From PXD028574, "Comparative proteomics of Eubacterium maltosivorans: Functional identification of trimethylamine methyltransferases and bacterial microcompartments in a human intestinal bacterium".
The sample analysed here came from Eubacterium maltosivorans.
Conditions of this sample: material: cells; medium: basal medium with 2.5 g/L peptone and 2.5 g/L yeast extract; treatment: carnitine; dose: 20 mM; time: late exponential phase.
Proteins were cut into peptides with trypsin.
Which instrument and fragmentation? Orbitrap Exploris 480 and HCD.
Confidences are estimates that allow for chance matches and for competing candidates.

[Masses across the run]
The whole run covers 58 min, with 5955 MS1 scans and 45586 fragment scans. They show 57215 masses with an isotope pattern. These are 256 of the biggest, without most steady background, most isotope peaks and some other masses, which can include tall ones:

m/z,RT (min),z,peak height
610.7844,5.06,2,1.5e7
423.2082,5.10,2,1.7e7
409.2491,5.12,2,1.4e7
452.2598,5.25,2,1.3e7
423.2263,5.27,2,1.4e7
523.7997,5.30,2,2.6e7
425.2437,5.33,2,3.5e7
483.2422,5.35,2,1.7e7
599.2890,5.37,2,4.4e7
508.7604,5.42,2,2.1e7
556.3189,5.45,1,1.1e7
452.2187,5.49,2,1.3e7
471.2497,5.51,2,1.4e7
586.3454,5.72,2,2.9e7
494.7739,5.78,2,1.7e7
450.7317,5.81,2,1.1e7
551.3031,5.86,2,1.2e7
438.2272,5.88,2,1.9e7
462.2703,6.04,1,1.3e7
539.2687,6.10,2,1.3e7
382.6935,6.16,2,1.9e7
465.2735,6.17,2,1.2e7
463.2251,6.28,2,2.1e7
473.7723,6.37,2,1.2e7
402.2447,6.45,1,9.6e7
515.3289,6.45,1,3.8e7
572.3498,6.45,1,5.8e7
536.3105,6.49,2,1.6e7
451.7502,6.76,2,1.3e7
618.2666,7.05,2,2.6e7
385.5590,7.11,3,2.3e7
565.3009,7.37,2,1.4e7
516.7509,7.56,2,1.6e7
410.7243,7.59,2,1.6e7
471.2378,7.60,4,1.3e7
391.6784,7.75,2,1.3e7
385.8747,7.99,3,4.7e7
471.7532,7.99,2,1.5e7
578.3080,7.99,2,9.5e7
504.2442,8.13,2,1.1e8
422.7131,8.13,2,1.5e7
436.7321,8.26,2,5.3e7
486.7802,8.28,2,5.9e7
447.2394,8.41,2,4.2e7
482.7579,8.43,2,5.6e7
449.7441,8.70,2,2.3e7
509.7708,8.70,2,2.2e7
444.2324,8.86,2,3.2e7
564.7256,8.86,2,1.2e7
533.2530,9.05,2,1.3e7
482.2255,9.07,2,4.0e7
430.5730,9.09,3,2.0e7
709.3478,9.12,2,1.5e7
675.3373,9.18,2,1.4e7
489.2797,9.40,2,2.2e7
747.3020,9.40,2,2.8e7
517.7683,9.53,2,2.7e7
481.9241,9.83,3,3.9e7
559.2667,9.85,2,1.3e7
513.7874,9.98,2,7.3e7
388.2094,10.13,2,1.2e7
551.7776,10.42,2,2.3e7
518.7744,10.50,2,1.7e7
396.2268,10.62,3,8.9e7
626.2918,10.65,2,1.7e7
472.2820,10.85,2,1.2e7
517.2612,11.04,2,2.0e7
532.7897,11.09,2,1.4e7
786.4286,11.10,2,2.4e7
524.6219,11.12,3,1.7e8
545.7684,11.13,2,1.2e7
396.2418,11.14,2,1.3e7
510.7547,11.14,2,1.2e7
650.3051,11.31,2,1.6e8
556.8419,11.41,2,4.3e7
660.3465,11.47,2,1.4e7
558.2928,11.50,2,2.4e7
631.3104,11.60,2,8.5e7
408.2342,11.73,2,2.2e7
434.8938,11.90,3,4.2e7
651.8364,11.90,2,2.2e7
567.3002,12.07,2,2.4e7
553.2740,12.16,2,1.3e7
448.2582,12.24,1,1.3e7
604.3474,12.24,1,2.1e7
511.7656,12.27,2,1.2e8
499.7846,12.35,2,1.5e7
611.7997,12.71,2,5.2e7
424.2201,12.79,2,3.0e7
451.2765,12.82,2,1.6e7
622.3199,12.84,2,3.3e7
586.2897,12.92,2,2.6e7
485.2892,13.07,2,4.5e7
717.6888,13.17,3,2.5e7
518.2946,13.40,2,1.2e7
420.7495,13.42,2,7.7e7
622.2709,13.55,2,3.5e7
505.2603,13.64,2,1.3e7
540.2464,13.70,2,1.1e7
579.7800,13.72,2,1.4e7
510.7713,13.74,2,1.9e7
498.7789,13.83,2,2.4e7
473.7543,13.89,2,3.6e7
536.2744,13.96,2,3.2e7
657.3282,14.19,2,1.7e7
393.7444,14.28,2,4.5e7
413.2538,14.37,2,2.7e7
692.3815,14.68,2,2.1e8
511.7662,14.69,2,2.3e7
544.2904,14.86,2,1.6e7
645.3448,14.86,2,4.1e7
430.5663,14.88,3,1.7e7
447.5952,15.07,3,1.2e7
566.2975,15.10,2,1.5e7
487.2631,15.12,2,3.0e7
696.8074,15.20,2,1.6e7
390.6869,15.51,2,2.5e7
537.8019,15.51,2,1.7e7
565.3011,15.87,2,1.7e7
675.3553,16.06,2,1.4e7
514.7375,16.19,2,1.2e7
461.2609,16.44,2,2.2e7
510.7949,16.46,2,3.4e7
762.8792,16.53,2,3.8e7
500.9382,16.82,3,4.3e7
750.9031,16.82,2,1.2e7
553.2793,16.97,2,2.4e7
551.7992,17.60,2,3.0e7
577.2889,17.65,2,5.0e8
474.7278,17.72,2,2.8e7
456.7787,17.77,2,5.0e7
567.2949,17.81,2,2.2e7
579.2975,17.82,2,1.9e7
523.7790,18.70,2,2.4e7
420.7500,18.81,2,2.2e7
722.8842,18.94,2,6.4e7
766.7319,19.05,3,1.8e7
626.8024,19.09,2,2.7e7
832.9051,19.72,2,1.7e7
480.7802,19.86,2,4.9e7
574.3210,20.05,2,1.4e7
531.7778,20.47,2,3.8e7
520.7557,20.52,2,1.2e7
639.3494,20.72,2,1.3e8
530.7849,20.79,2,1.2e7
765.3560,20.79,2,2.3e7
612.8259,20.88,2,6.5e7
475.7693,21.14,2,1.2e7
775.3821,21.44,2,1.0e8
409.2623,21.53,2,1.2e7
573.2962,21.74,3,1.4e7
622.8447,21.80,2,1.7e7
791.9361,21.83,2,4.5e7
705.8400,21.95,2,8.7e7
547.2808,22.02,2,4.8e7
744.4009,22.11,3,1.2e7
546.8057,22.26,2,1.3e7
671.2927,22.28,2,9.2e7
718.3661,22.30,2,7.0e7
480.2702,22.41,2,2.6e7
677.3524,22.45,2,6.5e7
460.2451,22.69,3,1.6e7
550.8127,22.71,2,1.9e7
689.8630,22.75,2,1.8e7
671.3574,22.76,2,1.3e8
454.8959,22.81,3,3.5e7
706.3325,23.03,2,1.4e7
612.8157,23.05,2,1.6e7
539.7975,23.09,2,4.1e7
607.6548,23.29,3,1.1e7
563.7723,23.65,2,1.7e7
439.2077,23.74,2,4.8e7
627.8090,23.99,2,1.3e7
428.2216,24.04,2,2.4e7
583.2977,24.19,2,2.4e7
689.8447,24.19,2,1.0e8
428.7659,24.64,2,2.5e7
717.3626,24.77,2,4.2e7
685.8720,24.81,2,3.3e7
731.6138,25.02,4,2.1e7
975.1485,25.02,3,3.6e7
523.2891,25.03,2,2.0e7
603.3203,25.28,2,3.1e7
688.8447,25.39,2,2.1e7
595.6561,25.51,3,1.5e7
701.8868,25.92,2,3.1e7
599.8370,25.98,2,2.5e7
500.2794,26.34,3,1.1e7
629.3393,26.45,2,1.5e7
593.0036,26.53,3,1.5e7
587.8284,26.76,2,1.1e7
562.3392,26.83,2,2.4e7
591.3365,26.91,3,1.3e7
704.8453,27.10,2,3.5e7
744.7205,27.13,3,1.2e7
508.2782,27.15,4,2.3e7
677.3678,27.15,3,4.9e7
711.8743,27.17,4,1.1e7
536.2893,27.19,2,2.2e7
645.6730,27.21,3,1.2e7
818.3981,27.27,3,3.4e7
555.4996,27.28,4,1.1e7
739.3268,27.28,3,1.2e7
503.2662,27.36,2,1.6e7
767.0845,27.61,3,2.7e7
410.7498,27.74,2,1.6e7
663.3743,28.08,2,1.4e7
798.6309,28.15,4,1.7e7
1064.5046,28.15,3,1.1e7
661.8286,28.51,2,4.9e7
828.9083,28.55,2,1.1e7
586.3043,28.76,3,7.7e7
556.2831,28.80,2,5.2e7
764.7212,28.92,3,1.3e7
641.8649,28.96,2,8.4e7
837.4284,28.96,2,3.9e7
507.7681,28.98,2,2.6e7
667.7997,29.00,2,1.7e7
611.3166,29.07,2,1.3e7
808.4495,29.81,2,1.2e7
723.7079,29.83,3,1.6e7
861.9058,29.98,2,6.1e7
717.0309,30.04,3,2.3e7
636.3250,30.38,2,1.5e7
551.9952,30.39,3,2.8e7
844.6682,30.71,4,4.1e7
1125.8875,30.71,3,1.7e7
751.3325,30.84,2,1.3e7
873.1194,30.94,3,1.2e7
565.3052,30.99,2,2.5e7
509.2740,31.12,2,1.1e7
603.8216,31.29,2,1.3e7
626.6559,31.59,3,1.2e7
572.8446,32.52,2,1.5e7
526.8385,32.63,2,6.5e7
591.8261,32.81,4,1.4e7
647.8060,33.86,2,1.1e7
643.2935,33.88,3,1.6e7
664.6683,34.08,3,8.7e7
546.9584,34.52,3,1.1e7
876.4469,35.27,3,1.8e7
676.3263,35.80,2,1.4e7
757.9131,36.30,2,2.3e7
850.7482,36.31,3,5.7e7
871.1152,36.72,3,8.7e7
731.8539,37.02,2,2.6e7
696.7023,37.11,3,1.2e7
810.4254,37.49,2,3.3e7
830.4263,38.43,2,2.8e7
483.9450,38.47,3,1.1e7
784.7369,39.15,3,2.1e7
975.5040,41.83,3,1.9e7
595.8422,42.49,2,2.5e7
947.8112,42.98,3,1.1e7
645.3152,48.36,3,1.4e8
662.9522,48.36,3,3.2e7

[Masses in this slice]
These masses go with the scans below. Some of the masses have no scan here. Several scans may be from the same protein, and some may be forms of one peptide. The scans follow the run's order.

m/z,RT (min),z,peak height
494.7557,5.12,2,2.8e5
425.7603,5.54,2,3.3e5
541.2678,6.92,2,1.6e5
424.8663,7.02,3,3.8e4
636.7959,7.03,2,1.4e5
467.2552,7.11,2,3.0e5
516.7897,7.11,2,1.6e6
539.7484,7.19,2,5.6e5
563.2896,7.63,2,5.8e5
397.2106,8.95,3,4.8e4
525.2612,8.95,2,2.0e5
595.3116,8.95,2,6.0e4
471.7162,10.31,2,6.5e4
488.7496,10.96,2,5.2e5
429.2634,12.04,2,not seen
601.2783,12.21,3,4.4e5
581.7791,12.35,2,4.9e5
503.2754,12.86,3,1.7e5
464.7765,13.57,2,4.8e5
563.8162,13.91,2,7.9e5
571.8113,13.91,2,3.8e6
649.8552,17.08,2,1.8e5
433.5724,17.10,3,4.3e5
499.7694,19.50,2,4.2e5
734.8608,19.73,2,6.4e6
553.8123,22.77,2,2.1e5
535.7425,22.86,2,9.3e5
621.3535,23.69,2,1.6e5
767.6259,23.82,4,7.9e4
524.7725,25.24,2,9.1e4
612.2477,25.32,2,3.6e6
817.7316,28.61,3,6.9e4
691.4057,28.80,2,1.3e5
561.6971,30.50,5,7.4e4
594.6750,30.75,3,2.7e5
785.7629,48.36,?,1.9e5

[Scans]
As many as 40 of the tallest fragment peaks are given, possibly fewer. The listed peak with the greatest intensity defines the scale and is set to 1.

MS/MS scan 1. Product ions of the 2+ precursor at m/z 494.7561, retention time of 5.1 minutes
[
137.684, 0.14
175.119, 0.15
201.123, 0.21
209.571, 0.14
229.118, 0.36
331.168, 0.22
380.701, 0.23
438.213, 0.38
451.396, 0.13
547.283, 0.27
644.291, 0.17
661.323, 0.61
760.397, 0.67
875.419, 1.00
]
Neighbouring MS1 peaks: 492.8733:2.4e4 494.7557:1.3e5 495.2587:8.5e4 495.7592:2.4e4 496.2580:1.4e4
ID: IDVNDEKR, probability 0.99
From: Cysteine--tRNA ligase (cysS, A0A4P9C7G6)
Fragment matches:
175.119	y1
547.283	y4
661.323	y5
331.168	y5²⁺
760.397	y6
380.701	y6²⁺
875.419	y7
438.213	y7²⁺
229.118	b2
644.291	y5-NH3
201.123	a2

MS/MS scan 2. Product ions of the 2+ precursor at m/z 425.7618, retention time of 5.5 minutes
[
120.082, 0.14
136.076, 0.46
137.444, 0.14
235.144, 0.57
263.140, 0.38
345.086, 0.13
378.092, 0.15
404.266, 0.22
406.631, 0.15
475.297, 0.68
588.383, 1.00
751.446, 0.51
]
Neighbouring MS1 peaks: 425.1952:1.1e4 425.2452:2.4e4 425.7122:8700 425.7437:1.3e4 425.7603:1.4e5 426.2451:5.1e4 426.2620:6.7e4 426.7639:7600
ID: VYIATKR, probability 0.99
From: DNA-directed RNA polymerase subunit beta (rpoB, A0A4P9C8F8)
Fragment matches:
404.266	y3
475.297	y4
588.383	y5
751.446	y6
263.140	b2
235.144	a2
136.076	Imm-Y

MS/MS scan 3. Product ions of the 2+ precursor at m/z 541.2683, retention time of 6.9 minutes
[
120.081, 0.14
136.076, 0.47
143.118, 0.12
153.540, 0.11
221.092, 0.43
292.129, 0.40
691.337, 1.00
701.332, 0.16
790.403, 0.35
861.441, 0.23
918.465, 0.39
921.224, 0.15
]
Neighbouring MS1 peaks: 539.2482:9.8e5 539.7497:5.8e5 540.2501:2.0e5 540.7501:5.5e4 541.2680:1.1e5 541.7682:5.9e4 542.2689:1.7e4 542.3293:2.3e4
ID: YGAVSEQTAR, probability 0.90
From: Putative competence-damage inducible protein (cinA, A0A4P9C4J1)
Fragment matches:
691.337	y6
790.403	y7
861.441	y8
918.465	y9
221.092	b2
292.129	b3
136.076	Imm-Y

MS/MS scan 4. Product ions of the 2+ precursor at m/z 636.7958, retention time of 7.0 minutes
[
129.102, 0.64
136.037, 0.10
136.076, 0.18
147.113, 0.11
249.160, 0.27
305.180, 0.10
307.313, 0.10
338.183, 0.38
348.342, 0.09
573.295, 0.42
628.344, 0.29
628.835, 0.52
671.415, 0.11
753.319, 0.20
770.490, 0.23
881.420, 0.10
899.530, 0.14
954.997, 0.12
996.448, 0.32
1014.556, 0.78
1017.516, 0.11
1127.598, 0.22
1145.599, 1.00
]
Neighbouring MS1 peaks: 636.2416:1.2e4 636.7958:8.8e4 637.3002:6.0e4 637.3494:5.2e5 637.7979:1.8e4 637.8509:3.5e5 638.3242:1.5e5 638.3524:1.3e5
ID: YIDKNGEDYR, probability 0.90
From: Ferritin-like domain-containing protein (CPZ25_010205, A0A4P9C889)
Fragment matches:
338.183	y2
753.319	y6
881.420	y7
996.448	y8
249.160	a2
136.076	Imm-Y

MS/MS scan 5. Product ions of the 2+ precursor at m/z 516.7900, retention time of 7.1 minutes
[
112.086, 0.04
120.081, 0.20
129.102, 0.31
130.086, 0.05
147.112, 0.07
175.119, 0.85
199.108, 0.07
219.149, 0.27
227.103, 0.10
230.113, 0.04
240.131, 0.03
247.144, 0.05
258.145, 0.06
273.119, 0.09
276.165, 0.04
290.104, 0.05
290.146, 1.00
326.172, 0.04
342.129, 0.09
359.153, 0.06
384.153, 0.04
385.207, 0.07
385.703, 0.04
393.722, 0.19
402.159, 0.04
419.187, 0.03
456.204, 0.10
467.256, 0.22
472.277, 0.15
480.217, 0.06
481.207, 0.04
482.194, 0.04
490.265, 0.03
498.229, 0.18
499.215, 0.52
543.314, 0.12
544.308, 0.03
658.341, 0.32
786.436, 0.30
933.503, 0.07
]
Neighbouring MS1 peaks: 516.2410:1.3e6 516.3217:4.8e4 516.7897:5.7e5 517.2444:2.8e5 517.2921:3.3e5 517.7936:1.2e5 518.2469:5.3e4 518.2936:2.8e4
ID: VFKDAPVEK, probability 0.99
From: Nitroreductase family protein (CPZ25_002615, A0A4P9C4L3)
Fragment matches:
147.112	y1
472.277	y4
543.314	y5
658.341	y6
786.436	y7
393.722	y7²⁺
933.503	y8
467.256	y8²⁺
247.144	b2
490.265	b4
129.102	y1-H2O
130.086	y1-NH3
258.145	y2-H2O
385.207	y7-NH3²⁺
219.149	a2
326.172	int PVE
120.081	Imm-F

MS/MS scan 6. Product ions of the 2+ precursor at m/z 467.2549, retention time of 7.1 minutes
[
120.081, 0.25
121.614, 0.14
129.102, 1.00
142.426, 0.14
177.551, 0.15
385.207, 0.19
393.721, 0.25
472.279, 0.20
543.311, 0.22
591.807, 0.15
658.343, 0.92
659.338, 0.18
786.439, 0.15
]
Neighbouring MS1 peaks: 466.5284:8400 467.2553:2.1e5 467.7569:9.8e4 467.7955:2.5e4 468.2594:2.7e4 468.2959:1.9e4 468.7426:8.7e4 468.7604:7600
Compared with scan 5, this peptide measures about 99.07 Da lighter. The two peak together, so the shorter may have broken off the longer in the ion source. Recurring here: that scan's y4, y5, y7 and y7²⁺.
ID: FKDAPVEK, probability 0.99
From: Nitroreductase family protein (CPZ25_002615, A0A4P9C4L3)
Fragment matches:
472.279	y4
543.311	y5
786.439	y7
393.721	y7²⁺
658.343	b6
129.102	y1-H2O
385.207	y7-NH3²⁺
120.081	Imm-F

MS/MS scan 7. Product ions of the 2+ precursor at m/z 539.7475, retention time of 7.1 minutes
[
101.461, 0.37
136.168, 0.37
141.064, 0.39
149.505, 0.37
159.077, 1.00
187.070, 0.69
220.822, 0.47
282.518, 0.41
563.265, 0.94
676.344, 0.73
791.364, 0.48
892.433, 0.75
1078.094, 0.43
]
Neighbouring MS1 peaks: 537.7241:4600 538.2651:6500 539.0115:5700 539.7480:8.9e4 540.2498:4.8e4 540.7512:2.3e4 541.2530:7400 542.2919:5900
ID: GETDLSAEEK, probability 0.90
From: DNA-directed RNA polymerase subunit beta (rpoB, A0A4P9C8F8)
Fragment matches:
563.265	y5
676.344	y6
791.364	y7
892.433	y8
187.070	b2
159.077	a2

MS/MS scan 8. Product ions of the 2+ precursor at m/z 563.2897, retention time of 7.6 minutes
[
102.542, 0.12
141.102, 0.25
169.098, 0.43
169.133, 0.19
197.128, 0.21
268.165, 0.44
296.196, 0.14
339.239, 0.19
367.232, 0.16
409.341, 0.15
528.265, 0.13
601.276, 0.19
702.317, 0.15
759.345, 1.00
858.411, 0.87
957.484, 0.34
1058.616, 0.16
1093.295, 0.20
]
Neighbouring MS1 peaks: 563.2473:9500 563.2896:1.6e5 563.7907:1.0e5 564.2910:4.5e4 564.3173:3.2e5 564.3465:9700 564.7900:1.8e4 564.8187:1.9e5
ID: APVVGTGMEHK, probability 0.99
From: DNA-directed RNA polymerase subunit beta (rpoB, A0A4P9C8F8)
Fragment matches:
601.276	y5
702.317	y6
759.345	y7
858.411	y8
957.484	y9
169.098	b2
268.165	b3
367.232	b4
141.102	a2
339.239	a4
169.133	int PV-CO
197.128	int PV
296.196	int PVV

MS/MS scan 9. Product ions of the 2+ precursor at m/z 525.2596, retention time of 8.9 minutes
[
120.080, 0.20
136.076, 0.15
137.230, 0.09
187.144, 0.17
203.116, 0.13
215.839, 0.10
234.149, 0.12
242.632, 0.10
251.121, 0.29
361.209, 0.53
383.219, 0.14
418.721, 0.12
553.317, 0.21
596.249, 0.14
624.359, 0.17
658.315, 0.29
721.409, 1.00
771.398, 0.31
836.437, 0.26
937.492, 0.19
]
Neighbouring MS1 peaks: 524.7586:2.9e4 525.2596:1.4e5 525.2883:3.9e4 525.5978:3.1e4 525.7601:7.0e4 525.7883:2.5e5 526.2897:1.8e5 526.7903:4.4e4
ID: FMIAHSESK, probability 0.90
From: Class I SAM-dependent methyltransferase (CPZ25_012710, A0A4V1GM59)
Fragment matches:
234.149	y2
658.315	y6
771.398	y7
251.121	a2
120.080	Imm-F

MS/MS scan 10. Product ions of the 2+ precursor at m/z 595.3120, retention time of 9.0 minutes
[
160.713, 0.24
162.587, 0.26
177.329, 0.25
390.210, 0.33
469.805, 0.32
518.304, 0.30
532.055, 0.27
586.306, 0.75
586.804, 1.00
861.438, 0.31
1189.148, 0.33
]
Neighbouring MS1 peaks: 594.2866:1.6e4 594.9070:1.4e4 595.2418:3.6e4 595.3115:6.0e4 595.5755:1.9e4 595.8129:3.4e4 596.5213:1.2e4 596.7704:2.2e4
ID: QSIDDLKSGAR, probability 0.90
From: Cysteine--tRNA ligase (cysS, A0A4P9C7G6)
Fragment matches:
390.210	y4
518.304	y5
861.438	y8
586.306	parent-H2O²⁺
586.804	parent-NH3²⁺

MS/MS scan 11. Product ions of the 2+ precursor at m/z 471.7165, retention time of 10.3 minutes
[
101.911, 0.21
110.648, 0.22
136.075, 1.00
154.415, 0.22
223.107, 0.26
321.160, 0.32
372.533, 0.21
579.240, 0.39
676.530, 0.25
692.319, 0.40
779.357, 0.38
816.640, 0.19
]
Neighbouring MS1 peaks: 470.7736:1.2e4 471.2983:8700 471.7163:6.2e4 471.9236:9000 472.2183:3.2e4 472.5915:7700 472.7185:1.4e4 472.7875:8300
ID: YSIEEC[Propionamide]K, probability 0.75 or something unlisted, probability 0.25
From: DNA-directed RNA polymerase subunit beta (rpoB, A0A4P9C8F8), if the peptide is right
Fragment matches:
321.160	y2
579.240	y4
692.319	y5
779.357	y6
223.107	a2
136.075	Imm-Y

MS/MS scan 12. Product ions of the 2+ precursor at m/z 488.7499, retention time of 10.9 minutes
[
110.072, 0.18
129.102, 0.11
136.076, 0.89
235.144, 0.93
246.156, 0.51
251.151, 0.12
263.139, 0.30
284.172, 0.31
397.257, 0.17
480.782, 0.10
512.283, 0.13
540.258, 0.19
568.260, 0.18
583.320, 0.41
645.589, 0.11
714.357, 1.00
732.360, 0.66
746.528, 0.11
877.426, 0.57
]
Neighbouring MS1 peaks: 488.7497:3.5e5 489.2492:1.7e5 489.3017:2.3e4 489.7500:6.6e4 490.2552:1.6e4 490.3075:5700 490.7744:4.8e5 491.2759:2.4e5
ID: VYMADLHK, probability 0.99
From: DNA-directed RNA polymerase subunit beta (rpoB, A0A4P9C8F8)
Fragment matches:
284.172	y2
397.257	y3
512.283	y4
583.320	y5
714.357	y6
877.426	y7
263.139	b2
129.102	y1-H2O
235.144	a2
251.151	int LH
110.072	Imm-H
136.076	Imm-Y

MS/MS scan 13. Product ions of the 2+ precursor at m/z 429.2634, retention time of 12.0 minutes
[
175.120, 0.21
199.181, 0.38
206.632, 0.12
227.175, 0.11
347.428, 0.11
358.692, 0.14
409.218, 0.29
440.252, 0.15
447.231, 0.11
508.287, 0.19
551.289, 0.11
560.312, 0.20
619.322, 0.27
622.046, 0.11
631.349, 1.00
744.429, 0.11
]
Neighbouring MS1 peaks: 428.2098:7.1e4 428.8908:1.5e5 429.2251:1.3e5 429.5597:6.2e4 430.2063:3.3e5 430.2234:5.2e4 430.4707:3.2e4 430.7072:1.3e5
ID: IIAIANSR, probability 0.99
From: Glutamate dehydrogenase (CPZ25_017985, A0A4P9CEG8)
Fragment matches:
175.120	y1
447.231	y4
560.312	y5
631.349	y6
744.429	y7
227.175	b2
199.181	a2

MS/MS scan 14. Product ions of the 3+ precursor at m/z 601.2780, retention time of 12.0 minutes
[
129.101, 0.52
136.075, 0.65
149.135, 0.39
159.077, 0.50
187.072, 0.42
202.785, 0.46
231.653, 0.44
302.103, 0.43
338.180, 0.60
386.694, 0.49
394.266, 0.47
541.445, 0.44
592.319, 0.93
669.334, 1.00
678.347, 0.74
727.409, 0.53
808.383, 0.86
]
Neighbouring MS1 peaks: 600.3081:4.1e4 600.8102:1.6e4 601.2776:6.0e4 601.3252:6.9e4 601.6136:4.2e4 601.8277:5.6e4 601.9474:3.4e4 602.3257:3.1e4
ID: GEDYEDSSKLPKDYR, probability 0.90
From: Ferritin-like domain-containing protein (CPZ25_010205, A0A4P9C889)
Fragment matches:
338.180	y2
678.347	y5
669.334	y11²⁺
808.383	y13²⁺
187.072	b2
302.103	b3
159.077	a2
136.075	Imm-Y

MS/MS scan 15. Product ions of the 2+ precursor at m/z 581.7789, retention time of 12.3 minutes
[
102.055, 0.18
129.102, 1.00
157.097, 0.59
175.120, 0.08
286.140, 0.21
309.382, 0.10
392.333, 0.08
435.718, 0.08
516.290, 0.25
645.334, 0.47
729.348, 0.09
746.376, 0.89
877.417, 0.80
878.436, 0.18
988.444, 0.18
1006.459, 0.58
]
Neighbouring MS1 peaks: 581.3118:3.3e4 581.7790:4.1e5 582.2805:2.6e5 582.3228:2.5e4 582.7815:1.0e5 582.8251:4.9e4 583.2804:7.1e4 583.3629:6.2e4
ID: GVEMTENNLR, probability 0.99
From: Putative competence-damage inducible protein (cinA, A0A4P9C4J1)
Fragment matches:
175.120	y1
516.290	y4
645.334	y5
746.376	y6
877.417	y7
1006.459	y8
157.097	b2
286.140	b3
988.444	b9
729.348	y6-NH3
129.102	a2
102.055	Imm-E

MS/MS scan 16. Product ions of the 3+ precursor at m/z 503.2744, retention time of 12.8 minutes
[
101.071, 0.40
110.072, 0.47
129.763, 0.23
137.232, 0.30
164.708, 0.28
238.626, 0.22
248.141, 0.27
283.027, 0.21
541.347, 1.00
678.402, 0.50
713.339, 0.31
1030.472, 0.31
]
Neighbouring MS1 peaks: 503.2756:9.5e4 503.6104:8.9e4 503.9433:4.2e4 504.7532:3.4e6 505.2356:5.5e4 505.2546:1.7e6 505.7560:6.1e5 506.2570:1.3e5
ID: QFVQNNVHPAVVR, probability 0.60 or something unlisted, probability 0.40
From: FAD-binding oxidoreductase (CPZ25_001280, A0A4P9C444), if the peptide is right
Fragment matches:
541.347	y5
678.402	y6
713.339	b6-H2O
101.071	a1
248.141	a2
110.072	Imm-H

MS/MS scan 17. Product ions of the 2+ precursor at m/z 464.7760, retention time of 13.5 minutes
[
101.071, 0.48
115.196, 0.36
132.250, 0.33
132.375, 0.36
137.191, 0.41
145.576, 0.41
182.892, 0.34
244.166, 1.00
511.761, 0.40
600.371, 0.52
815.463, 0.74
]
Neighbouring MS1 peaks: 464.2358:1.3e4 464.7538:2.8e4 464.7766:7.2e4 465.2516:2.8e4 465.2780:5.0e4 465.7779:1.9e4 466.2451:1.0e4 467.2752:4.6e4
ID: LSQGLSVPK, probability 0.90
From: XRE family transcriptional regulator (CPZ25_009420, A0A4V1GLZ8)
Fragment matches:
244.166	y2
600.371	y6
815.463	y8
101.071	Imm-Q

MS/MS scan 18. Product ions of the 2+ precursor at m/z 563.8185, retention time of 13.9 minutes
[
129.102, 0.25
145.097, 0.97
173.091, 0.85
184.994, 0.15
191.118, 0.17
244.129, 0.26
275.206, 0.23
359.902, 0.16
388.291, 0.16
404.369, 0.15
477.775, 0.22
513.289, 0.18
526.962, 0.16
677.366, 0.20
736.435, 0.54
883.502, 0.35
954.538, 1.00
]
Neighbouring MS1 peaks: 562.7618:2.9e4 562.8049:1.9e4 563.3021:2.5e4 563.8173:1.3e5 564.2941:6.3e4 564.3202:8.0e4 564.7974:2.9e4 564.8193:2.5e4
ID: TAAFNYAIKK, probability 0.99
From: Glutamate dehydrogenase (CPZ25_017985, A0A4P9CEG8)
Fragment matches:
275.206	y2
388.291	y3
736.435	y6
883.502	y7
954.538	y8
477.775	y8²⁺
513.289	y9²⁺
173.091	b2
244.129	b3
129.102	y1-H2O
145.097	a2

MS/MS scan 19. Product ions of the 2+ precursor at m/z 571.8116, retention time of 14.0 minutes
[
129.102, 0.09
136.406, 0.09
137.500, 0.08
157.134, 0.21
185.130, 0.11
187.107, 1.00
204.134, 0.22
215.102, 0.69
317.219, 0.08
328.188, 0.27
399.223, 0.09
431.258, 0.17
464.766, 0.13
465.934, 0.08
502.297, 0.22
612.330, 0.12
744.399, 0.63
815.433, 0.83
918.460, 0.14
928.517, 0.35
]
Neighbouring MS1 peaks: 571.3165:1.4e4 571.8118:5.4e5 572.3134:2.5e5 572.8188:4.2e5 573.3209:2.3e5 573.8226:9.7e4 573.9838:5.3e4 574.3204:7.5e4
ID: DVLANQANLGK, probability 0.99
From: Ferritin-like domain-containing protein (CPZ25_010205, A0A4P9C889)
Fragment matches:
204.134	y2
317.219	y3
431.258	y4
502.297	y5
744.399	y7
815.433	y8
928.517	y9
464.766	y9²⁺
215.102	b2
328.188	b3
399.223	b4
129.102	y1-H2O
187.107	a2
157.134	int LA-CO
185.130	int LA

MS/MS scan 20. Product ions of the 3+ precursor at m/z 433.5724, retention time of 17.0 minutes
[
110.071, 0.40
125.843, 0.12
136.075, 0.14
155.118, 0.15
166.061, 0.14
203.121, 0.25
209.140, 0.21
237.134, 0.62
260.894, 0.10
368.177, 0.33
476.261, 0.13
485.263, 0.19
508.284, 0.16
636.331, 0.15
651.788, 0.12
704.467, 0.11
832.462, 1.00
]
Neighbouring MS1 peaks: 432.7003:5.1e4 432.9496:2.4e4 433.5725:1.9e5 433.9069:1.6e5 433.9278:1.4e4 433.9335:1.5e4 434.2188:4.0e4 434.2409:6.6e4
ID: VMVHPVQYGLR, probability 0.90
From: DNA-directed RNA polymerase subunit beta (rpoB, A0A4P9C8F8)
Fragment matches:
508.284	y4
832.462	y7
485.263	y8²⁺
203.121	a2
209.140	int VH-CO
237.134	int VH
368.177	int MVH
110.071	Imm-H
136.075	Imm-Y

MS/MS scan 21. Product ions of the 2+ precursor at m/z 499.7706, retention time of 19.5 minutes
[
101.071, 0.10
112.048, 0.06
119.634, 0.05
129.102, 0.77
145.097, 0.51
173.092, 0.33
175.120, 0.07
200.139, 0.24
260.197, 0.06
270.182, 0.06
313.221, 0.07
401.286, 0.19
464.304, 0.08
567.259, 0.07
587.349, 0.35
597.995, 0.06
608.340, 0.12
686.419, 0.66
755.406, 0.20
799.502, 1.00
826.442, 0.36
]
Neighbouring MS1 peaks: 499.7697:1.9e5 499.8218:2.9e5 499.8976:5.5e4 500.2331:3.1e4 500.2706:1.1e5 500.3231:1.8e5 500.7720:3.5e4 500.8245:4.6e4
Against scan 18, the neutral mass is about 128.10 Da lighter. Recurring here: that scan's b2. Moved by the same mass: that scan's y3 to 260.197 (y2 here), y6 to 608.340 (y5 here), y7 to 755.406 (y6 here), y8 to 826.442 (y7 here).
ID: TAAFNYAIK, probability 0.99
From: Glutamate dehydrogenase (CPZ25_017985, A0A4P9CEG8)
Fragment matches:
260.197	y2
608.340	y5
755.406	y6
826.442	y7
173.092	b2
129.102	y1-H2O
145.097	a2
Probable second peptide in the scan: AKLVADLIR, charge 2, m/z 499.82; its peaks: y1 175.120, b2 200.139, b3 313.221, y3 401.286, y5 587.349, y6 686.419, y7 799.502

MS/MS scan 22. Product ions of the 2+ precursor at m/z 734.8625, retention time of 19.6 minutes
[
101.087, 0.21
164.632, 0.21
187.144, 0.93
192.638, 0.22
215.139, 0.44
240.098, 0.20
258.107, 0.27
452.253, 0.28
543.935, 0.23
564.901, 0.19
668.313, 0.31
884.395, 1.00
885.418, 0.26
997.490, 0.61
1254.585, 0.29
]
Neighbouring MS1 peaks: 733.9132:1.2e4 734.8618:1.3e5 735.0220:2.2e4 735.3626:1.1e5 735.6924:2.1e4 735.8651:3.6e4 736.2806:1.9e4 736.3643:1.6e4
ID: TLEQLSETDAYAK, probability 0.90
From: Nitroreductase family protein (CPZ25_002615, A0A4P9C4L3)
Fragment matches:
452.253	y4
668.313	y6
884.395	y8
997.490	y9
1254.585	y11
215.139	b2
885.418	b8-NH3
187.144	a2
240.098	int EQ-H2O
258.107	int EQ

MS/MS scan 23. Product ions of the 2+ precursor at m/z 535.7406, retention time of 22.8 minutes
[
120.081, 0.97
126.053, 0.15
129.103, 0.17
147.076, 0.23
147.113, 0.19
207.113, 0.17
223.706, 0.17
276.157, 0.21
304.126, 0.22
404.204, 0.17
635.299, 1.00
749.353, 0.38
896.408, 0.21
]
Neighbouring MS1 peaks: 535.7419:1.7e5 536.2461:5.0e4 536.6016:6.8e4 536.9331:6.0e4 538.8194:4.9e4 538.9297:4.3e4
ID: SSFNPFDEK, probability 0.99
From: Ferritin-like domain-containing protein (CPZ25_010205, A0A4P9C889)
Fragment matches:
147.113	y1
276.157	y2
635.299	y5
749.353	y6
896.408	y7
129.103	y1-H2O
304.126	b3-H2O
147.076	a2
120.081	Imm-F

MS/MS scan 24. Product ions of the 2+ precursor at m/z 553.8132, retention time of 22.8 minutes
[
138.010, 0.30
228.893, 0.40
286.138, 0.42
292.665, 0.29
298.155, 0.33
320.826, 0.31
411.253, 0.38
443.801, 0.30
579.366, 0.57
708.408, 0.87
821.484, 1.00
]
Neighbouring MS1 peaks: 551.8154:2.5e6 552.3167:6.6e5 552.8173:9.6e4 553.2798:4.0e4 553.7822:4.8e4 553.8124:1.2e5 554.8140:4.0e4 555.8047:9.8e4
ID: DGLLEIYKR, probability 0.90
From: DNA-directed RNA polymerase subunit beta (rpoB, A0A4P9C8F8)
Fragment matches:
579.366	y4
708.408	y5
821.484	y6
411.253	y6²⁺
286.138	b3

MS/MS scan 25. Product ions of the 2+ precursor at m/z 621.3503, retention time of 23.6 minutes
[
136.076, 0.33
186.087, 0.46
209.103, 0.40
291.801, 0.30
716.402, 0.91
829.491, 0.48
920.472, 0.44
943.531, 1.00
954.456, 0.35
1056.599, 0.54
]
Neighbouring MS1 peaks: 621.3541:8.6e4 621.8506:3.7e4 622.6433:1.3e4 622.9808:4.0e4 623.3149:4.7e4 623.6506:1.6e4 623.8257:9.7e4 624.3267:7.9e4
ID: NALNIQNVSLR, probability 0.90
From: Phage portal protein (CPZ25_007055, A0A4P9C6X8)
Fragment matches:
716.402	y6
829.491	y7
943.531	y8
1056.599	y9
186.087	b2

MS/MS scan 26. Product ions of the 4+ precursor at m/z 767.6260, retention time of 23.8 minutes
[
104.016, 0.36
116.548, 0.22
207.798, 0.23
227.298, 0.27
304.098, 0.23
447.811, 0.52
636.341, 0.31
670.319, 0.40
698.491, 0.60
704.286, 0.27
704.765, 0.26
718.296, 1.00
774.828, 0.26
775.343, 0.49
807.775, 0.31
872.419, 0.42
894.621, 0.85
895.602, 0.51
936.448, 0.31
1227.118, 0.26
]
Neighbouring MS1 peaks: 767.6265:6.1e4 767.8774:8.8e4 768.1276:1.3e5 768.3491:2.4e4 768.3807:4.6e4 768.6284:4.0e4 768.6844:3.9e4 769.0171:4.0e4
ID: no reliable match

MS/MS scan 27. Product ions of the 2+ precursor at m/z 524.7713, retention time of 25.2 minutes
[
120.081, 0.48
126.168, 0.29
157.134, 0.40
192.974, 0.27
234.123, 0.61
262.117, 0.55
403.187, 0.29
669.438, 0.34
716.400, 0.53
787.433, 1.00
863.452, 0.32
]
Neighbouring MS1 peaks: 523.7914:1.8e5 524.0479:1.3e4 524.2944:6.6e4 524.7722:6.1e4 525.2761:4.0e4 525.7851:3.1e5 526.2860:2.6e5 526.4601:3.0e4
ID: NFALADEIR, probability 0.85 or something unlisted, probability 0.15
From: Cysteine--tRNA ligase (cysS, A0A4P9C7G6)
Fragment matches:
716.400	y6
787.433	y7
262.117	b2
234.123	a2
120.081	Imm-F

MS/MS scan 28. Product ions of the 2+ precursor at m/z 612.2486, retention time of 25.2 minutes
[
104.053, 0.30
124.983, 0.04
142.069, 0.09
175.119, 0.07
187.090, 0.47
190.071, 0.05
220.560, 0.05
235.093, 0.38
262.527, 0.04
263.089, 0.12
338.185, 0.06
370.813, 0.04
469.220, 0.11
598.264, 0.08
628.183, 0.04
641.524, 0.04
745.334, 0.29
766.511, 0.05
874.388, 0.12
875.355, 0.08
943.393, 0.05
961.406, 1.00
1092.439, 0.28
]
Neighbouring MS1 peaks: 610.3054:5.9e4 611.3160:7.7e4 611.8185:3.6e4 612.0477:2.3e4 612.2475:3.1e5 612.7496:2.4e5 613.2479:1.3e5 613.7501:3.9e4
ID: MMSEFEMYR, probability 0.99
From: Glutamate dehydrogenase (CPZ25_017985, A0A4P9CEG8)
Fragment matches:
175.119	y1
338.185	y2
469.220	y3
598.264	y4
745.334	y5
874.388	y6
961.406	y7
1092.439	y8
263.089	b2
943.393	y7-H2O
235.093	a2
104.053	Imm-M

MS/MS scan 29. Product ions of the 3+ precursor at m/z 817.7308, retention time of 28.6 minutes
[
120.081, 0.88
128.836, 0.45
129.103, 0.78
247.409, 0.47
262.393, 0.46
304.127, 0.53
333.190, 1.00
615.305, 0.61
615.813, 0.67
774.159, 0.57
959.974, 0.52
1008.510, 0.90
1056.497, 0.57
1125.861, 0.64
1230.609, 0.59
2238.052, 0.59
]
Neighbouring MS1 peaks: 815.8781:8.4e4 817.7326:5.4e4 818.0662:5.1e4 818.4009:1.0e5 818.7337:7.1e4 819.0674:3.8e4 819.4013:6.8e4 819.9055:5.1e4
ID: SSFNPFDEKGIPVEKQAEDWK, probability 0.60 or something unlisted, probability 0.40
From: Ferritin-like domain-containing protein (CPZ25_010205, A0A4P9C889), if the peptide is right
Fragment matches:
333.190	y2
615.305	y10²⁺
959.974	y16²⁺
1008.510	y17²⁺
129.103	y1-H2O
304.127	b3-H2O
120.081	Imm-F

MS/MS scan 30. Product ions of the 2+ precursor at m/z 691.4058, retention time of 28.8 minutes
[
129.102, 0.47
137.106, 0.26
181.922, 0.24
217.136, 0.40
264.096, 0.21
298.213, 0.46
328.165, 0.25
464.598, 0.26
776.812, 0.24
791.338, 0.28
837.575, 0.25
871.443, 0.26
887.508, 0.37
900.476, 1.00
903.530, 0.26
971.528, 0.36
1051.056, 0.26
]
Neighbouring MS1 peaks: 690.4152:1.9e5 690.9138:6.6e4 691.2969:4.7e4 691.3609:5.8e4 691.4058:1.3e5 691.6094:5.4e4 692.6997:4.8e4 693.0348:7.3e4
ID: LIALAPDTALVER, probability 0.90
From: Copper-exporting P-type ATPase (CPZ25_004600, A0A2A5TA72)
Fragment matches:
900.476	y8
971.528	y9
298.213	b3

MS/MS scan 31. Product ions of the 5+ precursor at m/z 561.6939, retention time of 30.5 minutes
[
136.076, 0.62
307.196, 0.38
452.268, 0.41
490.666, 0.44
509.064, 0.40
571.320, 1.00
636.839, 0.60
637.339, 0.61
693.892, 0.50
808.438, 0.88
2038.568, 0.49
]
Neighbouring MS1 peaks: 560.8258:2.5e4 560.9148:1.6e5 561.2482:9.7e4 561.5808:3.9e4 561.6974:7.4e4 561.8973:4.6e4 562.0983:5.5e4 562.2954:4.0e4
ID: GIKAEELVGEYTEIMPGRPTIAHHR, probability 0.60 or something unlisted, probability 0.40
From: Ferritin-like domain-containing protein (CPZ25_010205, A0A4P9C889), if the peptide is right
Fragment matches:
571.320	y10²⁺
636.839	y11²⁺
808.438	y14²⁺
136.076	Imm-Y
637.339	y11²⁺ iso1

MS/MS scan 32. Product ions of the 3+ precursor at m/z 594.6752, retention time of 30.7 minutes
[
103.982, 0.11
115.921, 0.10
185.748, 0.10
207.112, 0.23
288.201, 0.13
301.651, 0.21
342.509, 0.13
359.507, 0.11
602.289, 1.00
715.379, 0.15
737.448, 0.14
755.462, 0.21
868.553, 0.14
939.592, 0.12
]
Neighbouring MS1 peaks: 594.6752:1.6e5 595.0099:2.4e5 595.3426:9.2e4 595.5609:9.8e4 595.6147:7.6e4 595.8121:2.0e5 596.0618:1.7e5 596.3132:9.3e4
ID: KIDAIITLAQLPENSR, probability 0.90
From: Class I SAM-dependent methyltransferase (CPZ25_012710, A0A4V1GM59)
Fragment matches:
602.289	y5
301.651	y5²⁺
715.379	y6
755.462	b7
868.553	b8
939.592	b9
737.448	b7-H2O

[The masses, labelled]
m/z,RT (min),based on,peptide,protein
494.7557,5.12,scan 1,IDVNDEKR,cysS
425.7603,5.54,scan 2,VYIATKR,rpoB
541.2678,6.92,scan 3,YGAVSEQTAR,cinA
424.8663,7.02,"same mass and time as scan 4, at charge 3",YIDKNGEDYR,Ferritin-like domain-containing protein (A0A4P9C889)
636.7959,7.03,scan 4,YIDKNGEDYR,Ferritin-like domain-containing protein (A0A4P9C889)
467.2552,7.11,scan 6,FKDAPVEK,Nitroreductase family protein (A0A4P9C4L3)
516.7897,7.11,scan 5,VFKDAPVEK,Nitroreductase family protein (A0A4P9C4L3)
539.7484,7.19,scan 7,GETDLSAEEK,rpoB
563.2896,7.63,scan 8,APVVGTGMEHK,rpoB
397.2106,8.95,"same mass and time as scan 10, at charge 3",QSIDDLKSGAR,cysS
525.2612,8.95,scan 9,FMIAHSESK,Class I SAM-dependent methyltransferase (A0A4V1GM59)
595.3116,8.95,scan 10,QSIDDLKSGAR,cysS
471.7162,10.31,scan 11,YSIEEC[Propionamide]K (uncertain),"rpoB, if the peptide is right"
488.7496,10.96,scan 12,VYMADLHK,rpoB
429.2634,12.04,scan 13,IIAIANSR,Glutamate dehydrogenase (A0A4P9CEG8)
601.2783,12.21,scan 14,GEDYEDSSKLPKDYR,Ferritin-like domain-containing protein (A0A4P9C889)
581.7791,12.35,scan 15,GVEMTENNLR,cinA
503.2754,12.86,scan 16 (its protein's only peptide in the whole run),QFVQNNVHPAVVR (uncertain),"FAD-binding oxidoreductase (A0A4P9C444), if the peptide is right (rests on one peptide)"
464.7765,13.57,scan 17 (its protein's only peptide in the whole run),LSQGLSVPK,XRE family transcriptional regulator (A0A4V1GLZ8) (rests on one peptide)
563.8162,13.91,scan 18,TAAFNYAIKK,Glutamate dehydrogenase (A0A4P9CEG8)
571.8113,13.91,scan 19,DVLANQANLGK,Ferritin-like domain-containing protein (A0A4P9C889)
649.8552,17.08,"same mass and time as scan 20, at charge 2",VMVHPVQYGLR,rpoB
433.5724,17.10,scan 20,VMVHPVQYGLR,rpoB
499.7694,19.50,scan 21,TAAFNYAIK,Glutamate dehydrogenase (A0A4P9CEG8)
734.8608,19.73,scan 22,TLEQLSETDAYAK,Nitroreductase family protein (A0A4P9C4L3)
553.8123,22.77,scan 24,DGLLEIYKR,rpoB
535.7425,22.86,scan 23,SSFNPFDEK,Ferritin-like domain-containing protein (A0A4P9C889)
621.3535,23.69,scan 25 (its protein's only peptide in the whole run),NALNIQNVSLR,Phage portal protein (A0A4P9C6X8) (rests on one peptide)
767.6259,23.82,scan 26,unknown,-
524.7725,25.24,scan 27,NFALADEIR,cysS
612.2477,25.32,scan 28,MMSEFEMYR,Glutamate dehydrogenase (A0A4P9CEG8)
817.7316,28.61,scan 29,SSFNPFDEKGIPVEKQAEDWK (uncertain),"Ferritin-like domain-containing protein (A0A4P9C889), if the peptide is right"
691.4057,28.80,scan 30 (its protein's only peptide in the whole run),LIALAPDTALVER,Copper-exporting P-type ATPase (A0A2A5TA72) (rests on one peptide)
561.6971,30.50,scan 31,GIKAEELVGEYTEIMPGRPTIAHHR (uncertain),"Ferritin-like domain-containing protein (A0A4P9C889), if the peptide is right"
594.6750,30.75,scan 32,KIDAIITLAQLPENSR,Class I SAM-dependent methyltransferase (A0A4V1GM59)
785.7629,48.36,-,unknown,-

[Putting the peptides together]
- Scans 1, 10 and 27: 3 peptides of Cysteine--tRNA ligase (cysS, A0A4P9C7G6). These scans cover residues 156-174 and 435-443 of its 465 residues.
- Scans 2, 7, 8, 12, 20 and 24: 6 peptides of DNA-directed RNA polymerase subunit beta (rpoB, A0A4P9C8F8). These scans cover residues 2-12, 112-119, 235-243, 685-695, 873-882 and 935-941 of its 1229 residues. Scan 11 may belong here too.
- Scans 3 and 15: 2 peptides of Putative competence-damage inducible protein (cinA, A0A4P9C4J1). These scans cover residues 107-116 and 323-332 of its 413 residues.
- Scans 4, 14, 19 and 23: 4 peptides of Ferritin-like domain-containing protein (CPZ25_010205, A0A4P9C889). These scans cover residues 2-10, 331-341, 343-357 and 379-388 of its 412 residues. Scans 29 and 31 may belong here too.
- Scans 5, 6 and 22: 3 peptides of Nitroreductase family protein (CPZ25_002615, A0A4P9C4L3). These scans cover residues 12-20 and 52-64 of its 169 residues.
- Scans 9 and 32: 2 peptides of Class I SAM-dependent methyltransferase (CPZ25_012710, A0A4V1GM59). These scans cover residues 27-42 and 134-142 of its 194 residues.
- Scans 13, 18, 21 and 28: 4 peptides of Glutamate dehydrogenase (CPZ25_017985, A0A4P9CEG8). These scans cover residues 1-9, 236-243 and 396-405 of its 416 residues.